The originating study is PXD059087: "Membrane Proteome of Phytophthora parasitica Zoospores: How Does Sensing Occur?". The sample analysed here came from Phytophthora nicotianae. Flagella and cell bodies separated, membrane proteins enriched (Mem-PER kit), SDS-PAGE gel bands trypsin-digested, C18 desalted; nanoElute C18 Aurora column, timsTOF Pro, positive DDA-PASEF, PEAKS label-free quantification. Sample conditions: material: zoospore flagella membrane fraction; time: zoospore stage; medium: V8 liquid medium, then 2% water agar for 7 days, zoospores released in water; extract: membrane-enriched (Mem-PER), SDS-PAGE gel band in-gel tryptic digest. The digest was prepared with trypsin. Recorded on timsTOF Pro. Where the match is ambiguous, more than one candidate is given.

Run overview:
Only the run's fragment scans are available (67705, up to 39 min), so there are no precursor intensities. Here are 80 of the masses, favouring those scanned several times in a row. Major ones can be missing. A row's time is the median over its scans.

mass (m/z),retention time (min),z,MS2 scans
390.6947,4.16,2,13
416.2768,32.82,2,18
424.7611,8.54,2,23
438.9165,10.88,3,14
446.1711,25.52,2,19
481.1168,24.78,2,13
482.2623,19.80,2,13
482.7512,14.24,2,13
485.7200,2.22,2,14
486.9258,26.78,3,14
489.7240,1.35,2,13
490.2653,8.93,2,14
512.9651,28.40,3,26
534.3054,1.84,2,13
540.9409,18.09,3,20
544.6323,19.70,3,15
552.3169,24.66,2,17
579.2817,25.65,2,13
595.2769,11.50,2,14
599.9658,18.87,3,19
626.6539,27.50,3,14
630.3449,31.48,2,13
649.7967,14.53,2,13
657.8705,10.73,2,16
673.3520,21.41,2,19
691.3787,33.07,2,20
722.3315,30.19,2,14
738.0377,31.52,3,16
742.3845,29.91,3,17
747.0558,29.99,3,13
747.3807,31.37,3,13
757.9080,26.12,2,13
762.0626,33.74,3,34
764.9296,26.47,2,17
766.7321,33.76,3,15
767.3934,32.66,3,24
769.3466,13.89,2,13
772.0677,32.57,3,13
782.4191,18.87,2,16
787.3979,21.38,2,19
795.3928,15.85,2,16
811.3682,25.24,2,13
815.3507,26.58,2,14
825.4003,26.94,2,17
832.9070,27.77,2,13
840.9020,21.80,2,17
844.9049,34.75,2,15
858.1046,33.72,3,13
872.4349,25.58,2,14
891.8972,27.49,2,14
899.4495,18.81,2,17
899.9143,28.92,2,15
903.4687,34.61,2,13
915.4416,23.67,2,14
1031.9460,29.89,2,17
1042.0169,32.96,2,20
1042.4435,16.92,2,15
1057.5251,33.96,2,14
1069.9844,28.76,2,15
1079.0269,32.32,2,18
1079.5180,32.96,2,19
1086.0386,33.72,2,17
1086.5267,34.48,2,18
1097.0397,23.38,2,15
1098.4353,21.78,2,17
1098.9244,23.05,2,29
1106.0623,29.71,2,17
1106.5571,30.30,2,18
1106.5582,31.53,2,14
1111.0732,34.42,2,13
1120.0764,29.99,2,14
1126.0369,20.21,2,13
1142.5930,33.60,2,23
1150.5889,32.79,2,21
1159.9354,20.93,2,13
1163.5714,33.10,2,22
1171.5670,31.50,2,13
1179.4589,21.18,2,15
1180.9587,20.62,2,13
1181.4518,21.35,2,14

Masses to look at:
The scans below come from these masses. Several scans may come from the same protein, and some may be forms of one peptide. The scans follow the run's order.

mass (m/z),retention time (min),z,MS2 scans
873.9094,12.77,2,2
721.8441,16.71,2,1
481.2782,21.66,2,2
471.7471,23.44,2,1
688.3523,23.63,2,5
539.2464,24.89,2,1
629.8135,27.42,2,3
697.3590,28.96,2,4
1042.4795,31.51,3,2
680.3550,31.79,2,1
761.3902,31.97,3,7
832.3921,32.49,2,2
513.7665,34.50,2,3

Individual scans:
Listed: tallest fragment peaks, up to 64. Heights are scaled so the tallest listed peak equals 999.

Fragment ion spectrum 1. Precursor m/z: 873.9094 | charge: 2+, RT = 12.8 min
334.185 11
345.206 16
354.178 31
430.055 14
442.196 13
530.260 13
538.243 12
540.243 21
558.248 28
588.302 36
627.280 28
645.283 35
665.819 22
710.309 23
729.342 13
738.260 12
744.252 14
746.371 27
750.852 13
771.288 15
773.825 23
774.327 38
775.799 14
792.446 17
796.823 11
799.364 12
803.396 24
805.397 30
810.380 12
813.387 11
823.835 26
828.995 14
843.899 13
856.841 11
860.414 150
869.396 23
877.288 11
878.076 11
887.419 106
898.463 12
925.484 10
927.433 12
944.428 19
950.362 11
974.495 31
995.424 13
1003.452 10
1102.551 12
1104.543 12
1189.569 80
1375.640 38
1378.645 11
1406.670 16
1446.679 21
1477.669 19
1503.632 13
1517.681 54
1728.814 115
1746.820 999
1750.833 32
Proposed sequence: GATAAGESELGGGTGADTPK, near certain, 99%
Marked peaks: p at 1746.820; y10 at 860.414; b10 at 887.419; y13 at 1189.569; y17 at 1517.681; b9 at 774.327; y15 at 1375.640; y6 at 588.302; b8 at 645.283; b5-H2O at 354.178; b8-H2O at 627.280; b7 at 558.248; y8 at 746.371; y9 at 803.396; b10-H2O at 869.396; y16 at 1446.679; b7-H2O at 540.243; b11 at 944.428; y8-NH3 at 729.342; b18 at 1503.632; a7 at 530.260; y17-NH3++ at 750.852; y12 at 1102.551

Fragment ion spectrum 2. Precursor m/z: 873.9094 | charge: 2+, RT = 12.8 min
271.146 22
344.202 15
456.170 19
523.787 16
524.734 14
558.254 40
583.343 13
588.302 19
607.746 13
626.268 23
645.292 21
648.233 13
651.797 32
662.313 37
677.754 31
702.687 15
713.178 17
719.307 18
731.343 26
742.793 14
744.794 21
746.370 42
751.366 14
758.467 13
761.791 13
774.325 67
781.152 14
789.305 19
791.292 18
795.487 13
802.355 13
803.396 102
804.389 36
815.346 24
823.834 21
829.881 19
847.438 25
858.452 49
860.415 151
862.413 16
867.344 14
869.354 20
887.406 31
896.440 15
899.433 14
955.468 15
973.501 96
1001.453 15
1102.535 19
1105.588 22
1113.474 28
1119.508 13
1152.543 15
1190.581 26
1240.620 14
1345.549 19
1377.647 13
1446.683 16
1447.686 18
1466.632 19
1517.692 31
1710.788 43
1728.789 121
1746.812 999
The same precursor as scan 1 and at about the same time. The peaks in common include that scan's b10, y6, y8, y9, y10, y12, y16 and y17.
Proposed sequence: GATAAGESELGGGTGADTPK, very likely, 90%
Marked peaks: p at 1746.812; y10 at 860.415; y9 at 803.396; y11 at 973.501; b9 at 774.325; y8 at 746.370; b7 at 558.254; b10 at 887.406; y17 at 1517.692; b8 at 645.292; y12 at 1102.535; y6 at 588.302; y16 iso1 at 1447.686; y16 at 1446.683; b12 at 1001.453; y11-H2O at 955.468

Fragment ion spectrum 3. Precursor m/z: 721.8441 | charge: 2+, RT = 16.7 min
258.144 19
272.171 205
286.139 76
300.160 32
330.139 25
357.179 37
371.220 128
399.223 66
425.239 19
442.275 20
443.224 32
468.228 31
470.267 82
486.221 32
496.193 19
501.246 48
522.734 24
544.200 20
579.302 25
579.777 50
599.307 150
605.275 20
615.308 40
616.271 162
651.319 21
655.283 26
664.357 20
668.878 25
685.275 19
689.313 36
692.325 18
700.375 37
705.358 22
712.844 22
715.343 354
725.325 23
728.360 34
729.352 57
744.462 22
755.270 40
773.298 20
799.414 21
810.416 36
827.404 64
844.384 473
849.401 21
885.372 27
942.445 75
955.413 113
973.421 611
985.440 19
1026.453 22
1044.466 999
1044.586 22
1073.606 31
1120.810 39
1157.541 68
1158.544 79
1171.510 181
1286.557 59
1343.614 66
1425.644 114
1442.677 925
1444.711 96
Proposed sequence: VGEIAEEVDNDPR, near certain, 99%
Marked peaks: y9 at 1044.466; p at 1442.677; y8 at 973.421; y7 at 844.384; y6 at 715.343; y2 at 272.171; b11 at 1171.510; y5 at 616.271; b6 at 599.307; y8-H2O at 955.413; b5 at 470.267; y10 iso1 at 1158.544; b3 at 286.139; b9 at 942.445; y10 at 1157.541; y12 at 1343.614; b4 at 399.223; b8 at 827.404; y4 at 501.246; b7 at 728.360; y9++ at 522.734; y9-H2O at 1026.453; p-H2O++ at 712.844; a3 at 258.144

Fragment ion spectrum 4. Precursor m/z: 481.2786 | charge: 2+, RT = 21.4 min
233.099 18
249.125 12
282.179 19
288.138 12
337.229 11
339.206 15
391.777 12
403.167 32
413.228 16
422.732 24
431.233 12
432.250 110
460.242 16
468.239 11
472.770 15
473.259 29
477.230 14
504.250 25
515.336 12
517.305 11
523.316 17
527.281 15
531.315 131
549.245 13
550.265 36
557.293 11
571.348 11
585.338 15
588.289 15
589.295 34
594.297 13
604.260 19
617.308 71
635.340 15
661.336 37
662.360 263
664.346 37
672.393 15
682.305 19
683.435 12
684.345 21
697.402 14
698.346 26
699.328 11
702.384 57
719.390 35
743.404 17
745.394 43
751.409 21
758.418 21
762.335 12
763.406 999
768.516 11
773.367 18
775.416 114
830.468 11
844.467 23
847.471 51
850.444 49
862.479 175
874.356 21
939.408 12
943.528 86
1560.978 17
Proposed sequence: VVTMVGDLK, near certain, 99%
Marked peaks: y7 at 763.406; y6 at 662.360; y8 at 862.479; y5 at 531.315; y4 at 432.250; y7-H2O at 745.394; internal MVGD at 403.167; y8-H2O++ at 422.732; y8-H2O at 844.467; b7-H2O at 684.345; b3-H2O at 282.179; internal TM at 233.099; b4-H2O at 413.228; p-NH3++ at 472.770; b4 at 431.233; internal MVG at 288.138

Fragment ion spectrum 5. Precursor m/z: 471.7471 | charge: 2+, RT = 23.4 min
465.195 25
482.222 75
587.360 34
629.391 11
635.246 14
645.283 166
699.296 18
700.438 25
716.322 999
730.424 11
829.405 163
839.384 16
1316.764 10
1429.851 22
Proposed sequence: LIAYFC(+57.02)R, near certain, 99%
Marked peaks: y5 at 716.322; y4 at 645.283; y6 at 829.405; y3 at 482.222; y3-NH3 at 465.195; y5-NH3 at 699.296

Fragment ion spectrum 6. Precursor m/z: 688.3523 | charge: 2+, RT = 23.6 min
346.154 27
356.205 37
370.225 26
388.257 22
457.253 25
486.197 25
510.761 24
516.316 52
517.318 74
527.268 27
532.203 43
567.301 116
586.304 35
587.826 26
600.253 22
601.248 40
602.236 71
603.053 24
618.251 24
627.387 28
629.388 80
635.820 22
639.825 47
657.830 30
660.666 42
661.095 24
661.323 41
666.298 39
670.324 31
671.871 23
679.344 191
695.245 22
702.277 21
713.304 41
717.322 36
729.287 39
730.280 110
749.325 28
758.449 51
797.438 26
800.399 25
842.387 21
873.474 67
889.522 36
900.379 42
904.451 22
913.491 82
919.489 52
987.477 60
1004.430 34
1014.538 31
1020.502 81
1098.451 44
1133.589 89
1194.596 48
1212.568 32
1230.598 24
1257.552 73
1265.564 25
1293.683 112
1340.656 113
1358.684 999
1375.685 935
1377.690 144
Proposed sequence: QNLM(+15.99)DEIGAQIK, near certain, 99%
Marked peaks: p at 1375.685; p-H2O++ at 679.344; y10++ at 567.301; b6-NH3 at 730.280; y10 at 1133.589; y9 at 1020.502; y6 at 629.388; y8 at 873.474; y5 at 516.316; y7 at 758.449; b8-NH3 at 900.379; b6-H2O at 729.287; b11-NH3 at 1212.568; b4-NH3 at 486.197; y11-NH3 at 1230.598; y9++ at 510.761; b5 at 618.251; b5-H2O at 600.253; y3 at 388.257; b7-H2O at 842.387

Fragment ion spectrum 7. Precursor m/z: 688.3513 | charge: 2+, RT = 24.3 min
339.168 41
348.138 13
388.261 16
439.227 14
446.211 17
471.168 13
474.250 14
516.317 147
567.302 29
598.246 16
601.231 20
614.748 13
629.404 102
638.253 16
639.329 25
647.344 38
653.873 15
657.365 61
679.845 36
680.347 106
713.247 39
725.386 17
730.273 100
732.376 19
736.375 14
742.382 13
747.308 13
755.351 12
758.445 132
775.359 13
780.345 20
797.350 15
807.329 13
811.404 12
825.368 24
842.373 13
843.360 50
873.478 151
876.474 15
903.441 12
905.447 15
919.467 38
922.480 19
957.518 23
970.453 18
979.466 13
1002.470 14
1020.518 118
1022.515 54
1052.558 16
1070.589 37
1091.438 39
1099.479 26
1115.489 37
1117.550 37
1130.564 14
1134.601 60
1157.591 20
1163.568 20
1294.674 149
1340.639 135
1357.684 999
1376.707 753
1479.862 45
Same precursor as scan 6. Shared peaks include that scan's y3, y5, y7, y8, y9 and y10++.
Proposed sequence: QNLM(+15.99)DEIGAQIK, near certain, 99%
Marked peaks: y8 at 873.478; y5 at 516.317; y7 at 758.445; y9 at 1020.518; y6 at 629.404; b6-NH3 at 730.273; b7-NH3 at 843.360; b3-NH3 at 339.168; p-NH3++ at 679.845; y10++ at 567.302; b10-NH3 at 1099.479; b5-NH3 at 601.231; b9-H2O at 970.453; y3 at 388.261; b6 at 747.308; b7-H2O at 842.373

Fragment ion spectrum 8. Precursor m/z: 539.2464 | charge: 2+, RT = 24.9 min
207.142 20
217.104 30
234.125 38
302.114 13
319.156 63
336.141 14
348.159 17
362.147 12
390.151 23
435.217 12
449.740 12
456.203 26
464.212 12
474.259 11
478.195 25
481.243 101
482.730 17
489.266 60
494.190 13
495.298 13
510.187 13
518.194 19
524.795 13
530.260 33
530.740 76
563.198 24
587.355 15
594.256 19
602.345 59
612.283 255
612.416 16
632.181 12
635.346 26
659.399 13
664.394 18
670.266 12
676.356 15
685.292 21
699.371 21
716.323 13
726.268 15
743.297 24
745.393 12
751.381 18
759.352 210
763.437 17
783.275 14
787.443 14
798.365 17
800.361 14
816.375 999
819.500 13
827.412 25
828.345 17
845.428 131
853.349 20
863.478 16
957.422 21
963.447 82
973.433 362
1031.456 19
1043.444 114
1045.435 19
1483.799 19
Proposed sequence: NFGFMYGNK, near certain, 98%
Marked peaks: y7 at 816.375; y5 at 612.283; y6 at 759.352; y4 at 481.243; y8 at 963.447; p-NH3++ at 530.740; a2 at 234.125; b6-NH3 at 743.297; internal GFM at 336.141; b3-NH3 at 302.114; y4-NH3 at 464.212

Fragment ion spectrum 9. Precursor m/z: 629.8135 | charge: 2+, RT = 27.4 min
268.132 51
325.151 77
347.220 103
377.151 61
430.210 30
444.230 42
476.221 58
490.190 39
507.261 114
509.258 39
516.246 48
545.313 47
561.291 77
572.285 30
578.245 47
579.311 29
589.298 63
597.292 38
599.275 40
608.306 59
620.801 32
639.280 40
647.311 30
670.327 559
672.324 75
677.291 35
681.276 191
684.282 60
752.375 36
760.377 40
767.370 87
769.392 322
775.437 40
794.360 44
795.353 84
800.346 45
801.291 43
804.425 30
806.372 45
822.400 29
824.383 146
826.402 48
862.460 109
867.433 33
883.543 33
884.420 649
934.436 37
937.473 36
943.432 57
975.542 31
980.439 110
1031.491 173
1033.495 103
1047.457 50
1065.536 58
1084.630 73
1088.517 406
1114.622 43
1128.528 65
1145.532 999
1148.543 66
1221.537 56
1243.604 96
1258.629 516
Proposed sequence: IGGFDVYC(+57.02)TVK, near certain, 99%
Marked peaks: y10 at 1145.532; y7 at 884.420; y5 at 670.327; y9 at 1088.517; y6 at 769.392; y8 at 1031.491; y4 at 507.261; b6 at 589.298; y8++ at 516.246; p-H2O++ at 620.801

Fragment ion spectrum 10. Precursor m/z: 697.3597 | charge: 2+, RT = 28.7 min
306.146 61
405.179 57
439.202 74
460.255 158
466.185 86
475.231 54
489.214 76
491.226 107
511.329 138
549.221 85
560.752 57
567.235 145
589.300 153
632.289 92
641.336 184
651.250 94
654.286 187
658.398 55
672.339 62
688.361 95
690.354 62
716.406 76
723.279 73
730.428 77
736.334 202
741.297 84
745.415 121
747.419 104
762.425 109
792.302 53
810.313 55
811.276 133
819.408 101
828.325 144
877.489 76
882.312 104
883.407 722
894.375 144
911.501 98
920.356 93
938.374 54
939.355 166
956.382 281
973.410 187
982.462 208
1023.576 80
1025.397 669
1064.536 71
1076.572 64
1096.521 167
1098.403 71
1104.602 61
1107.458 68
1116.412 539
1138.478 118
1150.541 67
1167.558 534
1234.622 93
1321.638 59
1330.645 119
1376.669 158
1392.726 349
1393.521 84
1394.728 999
Proposed sequence: LLANVFM(+15.99)EPSTR, near certain, 99%
Marked peaks: y7 at 883.407; y10 at 1167.558; y6 at 736.334; y9 at 1096.521; y4 at 460.255; y5 at 589.300; b5 at 511.329; y7-CH4SO at 819.408; p-H2O++ at 688.361; y10-NH3 at 1150.541; y6-CH4SO at 672.339; b6 at 658.398

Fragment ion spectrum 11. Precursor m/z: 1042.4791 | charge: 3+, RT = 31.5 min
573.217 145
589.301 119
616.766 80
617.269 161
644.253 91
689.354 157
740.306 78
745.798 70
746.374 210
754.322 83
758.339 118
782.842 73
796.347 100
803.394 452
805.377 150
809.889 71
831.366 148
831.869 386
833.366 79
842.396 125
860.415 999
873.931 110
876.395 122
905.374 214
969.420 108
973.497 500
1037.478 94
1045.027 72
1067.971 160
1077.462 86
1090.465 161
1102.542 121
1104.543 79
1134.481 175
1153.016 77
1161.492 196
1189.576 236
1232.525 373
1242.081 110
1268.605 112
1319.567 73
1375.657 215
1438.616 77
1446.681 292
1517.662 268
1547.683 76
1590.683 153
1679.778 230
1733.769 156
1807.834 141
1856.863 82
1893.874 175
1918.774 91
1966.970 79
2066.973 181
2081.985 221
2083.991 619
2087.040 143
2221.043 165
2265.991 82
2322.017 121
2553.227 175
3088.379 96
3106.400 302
Compared with scan 1, the neutral mass is about 1378.61 Da heavier. The peaks in common include scan 1's y8, y9, y10, y12, y13, y15 and y16. Shifted by that mass: that scan's b10 to 2265.991 (b25 here).
Proposed sequence: EQDAEAGGFGGAAAFGATAAGESELGGGTGADTPK, very likely, 90%
Marked peaks: y10 at 860.415; y11 at 973.497; y9 at 803.394; b14 at 1232.525; y16 at 1446.681; y13 at 1189.576; y15 at 1375.657; b9 at 905.374; y8 at 746.374; b13 at 1161.492; y30 at 2553.227; y21 at 1893.874; y26 at 2221.043; b12 at 1090.465; y7 at 689.354; b20-NH3 at 1733.769; b18-H2O at 1590.683; b5 at 573.217; b21 at 1807.834; y10-H2O at 842.396; y12 at 1102.542; y30-NH3++ at 1268.605; y20++ at 873.931; b6 at 644.253; b25 at 2265.991; y18++ at 809.889

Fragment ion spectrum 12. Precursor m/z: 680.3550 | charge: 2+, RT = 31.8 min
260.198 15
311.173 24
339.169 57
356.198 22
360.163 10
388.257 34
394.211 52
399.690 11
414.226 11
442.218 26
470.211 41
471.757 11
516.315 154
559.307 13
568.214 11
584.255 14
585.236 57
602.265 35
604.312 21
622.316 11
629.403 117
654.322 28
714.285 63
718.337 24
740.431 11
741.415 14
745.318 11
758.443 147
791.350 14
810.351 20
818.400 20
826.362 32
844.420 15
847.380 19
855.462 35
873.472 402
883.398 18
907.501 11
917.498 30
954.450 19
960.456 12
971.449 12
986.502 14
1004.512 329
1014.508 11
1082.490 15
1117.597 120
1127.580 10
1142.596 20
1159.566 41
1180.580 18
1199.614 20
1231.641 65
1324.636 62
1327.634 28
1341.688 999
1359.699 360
Compared with scan 7, this peptide measures about 15.99 Da lighter. Recurring here: scan 7's y3, y5, y6, y7 and y8. Shifted by that mass, divided by the ion's charge: that scan's y9 to 1004.512, y10++ to 559.307.
Proposed sequence: QNLMDEIGAQIK, near certain, 99%
Marked peaks: y8 at 873.472; p at 1359.699; y9 at 1004.512; y5 at 516.315; y7 at 758.443; y10 at 1117.597; y6 at 629.403; y11 at 1231.641; b6-NH3 at 714.285; b3-NH3 at 339.169; b5-NH3 at 585.236; b4-NH3 at 470.211; y8-H2O at 855.462; b5 at 602.265; y3 at 388.257; b3 at 356.198; b8-H2O at 883.398; b10-H2O at 1082.490; y2 at 260.198; b5-H2O at 584.255; y7-NH3 at 741.415; y9-H2O at 986.502; y10++ at 559.307; y7-H2O at 740.431; internal LMD at 360.163

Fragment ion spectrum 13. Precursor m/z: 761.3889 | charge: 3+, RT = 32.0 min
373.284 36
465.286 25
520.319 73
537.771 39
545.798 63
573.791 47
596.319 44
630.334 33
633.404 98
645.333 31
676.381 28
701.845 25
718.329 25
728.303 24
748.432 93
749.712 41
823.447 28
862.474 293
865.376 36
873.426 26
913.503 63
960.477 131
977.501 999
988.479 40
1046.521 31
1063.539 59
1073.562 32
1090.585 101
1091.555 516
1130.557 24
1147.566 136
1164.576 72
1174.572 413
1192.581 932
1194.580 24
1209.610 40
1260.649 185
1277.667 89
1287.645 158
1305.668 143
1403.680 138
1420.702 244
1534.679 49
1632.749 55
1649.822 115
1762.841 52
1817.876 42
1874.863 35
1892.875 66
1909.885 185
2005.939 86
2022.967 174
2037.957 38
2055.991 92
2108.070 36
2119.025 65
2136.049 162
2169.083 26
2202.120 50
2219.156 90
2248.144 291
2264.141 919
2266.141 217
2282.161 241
Proposed sequence: unassigned

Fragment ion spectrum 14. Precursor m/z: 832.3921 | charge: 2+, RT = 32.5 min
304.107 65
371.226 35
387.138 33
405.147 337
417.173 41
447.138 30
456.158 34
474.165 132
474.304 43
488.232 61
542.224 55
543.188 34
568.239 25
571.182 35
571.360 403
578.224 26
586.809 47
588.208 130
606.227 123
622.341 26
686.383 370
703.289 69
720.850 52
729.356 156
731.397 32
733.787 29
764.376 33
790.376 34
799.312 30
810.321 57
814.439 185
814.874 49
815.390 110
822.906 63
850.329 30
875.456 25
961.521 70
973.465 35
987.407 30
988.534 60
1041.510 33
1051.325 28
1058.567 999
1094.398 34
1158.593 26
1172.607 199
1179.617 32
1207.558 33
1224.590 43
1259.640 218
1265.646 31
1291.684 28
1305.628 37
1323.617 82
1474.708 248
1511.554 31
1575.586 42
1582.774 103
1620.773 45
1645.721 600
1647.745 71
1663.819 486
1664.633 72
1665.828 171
Proposed sequence: (+42.01)-M(+15.99)NTSNPFQDPSVLR, near certain, 99%
Marked peaks: y9 at 1058.567; y5 at 571.360; y6 at 686.383; b3 at 405.147; y13 at 1474.708; y11 at 1259.640; y10 at 1172.607; y7 at 814.439; y13-NH3++ at 729.356; b4-H2O at 474.165; b5-H2O at 588.208; b5 at 606.227; y8 at 961.521; b5-CH4SO at 542.224; y10++ at 586.809; y4 at 474.304; internal NTSN at 417.173; b3-H2O at 387.138; b7 at 850.329; a5 at 578.224

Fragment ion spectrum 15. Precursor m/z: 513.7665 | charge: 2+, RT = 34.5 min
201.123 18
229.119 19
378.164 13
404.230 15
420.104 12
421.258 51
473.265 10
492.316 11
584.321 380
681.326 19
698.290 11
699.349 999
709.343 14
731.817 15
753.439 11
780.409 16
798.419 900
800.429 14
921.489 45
Proposed sequence: DLVDYFVR, near certain, 99%
Marked peaks: y5 at 699.349; y6 at 798.419; y4 at 584.321; y3 at 421.258; b2 at 229.119; a2 at 201.123; y6-H2O at 780.409; y3-NH3 at 404.230

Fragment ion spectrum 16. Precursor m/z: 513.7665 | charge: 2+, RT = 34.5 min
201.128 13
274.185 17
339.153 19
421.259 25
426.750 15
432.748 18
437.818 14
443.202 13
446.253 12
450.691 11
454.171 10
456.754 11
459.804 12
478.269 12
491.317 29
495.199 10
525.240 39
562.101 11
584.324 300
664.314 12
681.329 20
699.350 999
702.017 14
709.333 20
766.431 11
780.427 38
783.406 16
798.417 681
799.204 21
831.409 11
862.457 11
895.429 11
Same precursor as scan 15 and at about the same time. Recurring here: scan 15's y3, y4, y5 and y6.
Proposed sequence: DLVDYFVR, near certain, 99%
Marked peaks: y5 at 699.350; y6 at 798.417; y4 at 584.324; internal VDYF at 525.240; y3 at 421.259; y5-H2O at 681.329; y2 at 274.185; a2 at 201.128

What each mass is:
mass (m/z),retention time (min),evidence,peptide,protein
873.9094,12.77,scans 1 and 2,GATAAGESELGGGTGADTPK,EGF-like domain-containing protein (A0A0W8D3K2)
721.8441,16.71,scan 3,VGEIAEEVDNDPR,aspartate carbamoyltransferase (W2G4J1)
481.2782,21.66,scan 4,VVTMVGDLK,aspartate carbamoyltransferase (W2G4J1)
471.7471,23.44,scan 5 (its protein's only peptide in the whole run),LIAYFC(+57.02)R,Vta1/callose synthase N-terminal domain-containing protein (W2J9Q0) (rests on one peptide)
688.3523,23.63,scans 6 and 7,QNLM(+15.99)DEIGAQIK,Poly(A) RNA polymerase protein 2 (A0A0W8B8Q7)
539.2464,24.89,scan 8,NFGFMYGNK,Poly(A) RNA polymerase protein 2 (A0A0W8B8Q7)
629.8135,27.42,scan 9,IGGFDVYC(+57.02)TVK,30S ribosomal protein S9 (W2LV74)
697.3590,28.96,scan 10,LLANVFM(+15.99)EPSTR,aspartate carbamoyltransferase (W2G4J1)
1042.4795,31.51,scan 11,EQDAEAGGFGGAAAFGATAAGESELGGGTGADTPK,EGF-like domain-containing protein (A0A0W8D3K2)
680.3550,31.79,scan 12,QNLMDEIGAQIK,Poly(A) RNA polymerase protein 2 (A0A0W8B8Q7)
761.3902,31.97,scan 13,unknown,-
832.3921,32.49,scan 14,(+42.01)-M(+15.99)NTSNPFQDPSVLR,Poly(A) RNA polymerase protein 2 (A0A0W8B8Q7)
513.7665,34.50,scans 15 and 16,DLVDYFVR,30S ribosomal protein S9 (W2LV74)

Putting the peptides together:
- Scans 1, 2 and 11: 2 peptides of EGF-like domain-containing protein (AM587_10006940, A0A0W8D3K2). These scans cover residues 296-330 of its 336 residues.
- Scans 3, 4 and 10: 3 peptides of aspartate carbamoyltransferase (L915_16573, W2G4J1). These scans cover residues 57-68, 170-178 and 284-296 of its 321 residues.
- Scans 6, 7, 8, 12 and 14: 3 peptides of Poly(A) RNA polymerase protein 2 (AM587_10012055, A0A0W8B8Q7). These scans cover residues 1-14, 53-64 and 135-143 of its 631 residues.
- Scans 9, 15 and 16: 2 peptides of 30S ribosomal protein S9 (L914_02126, W2LV74). These scans cover residues 250-257 and 274-284 of its 346 residues.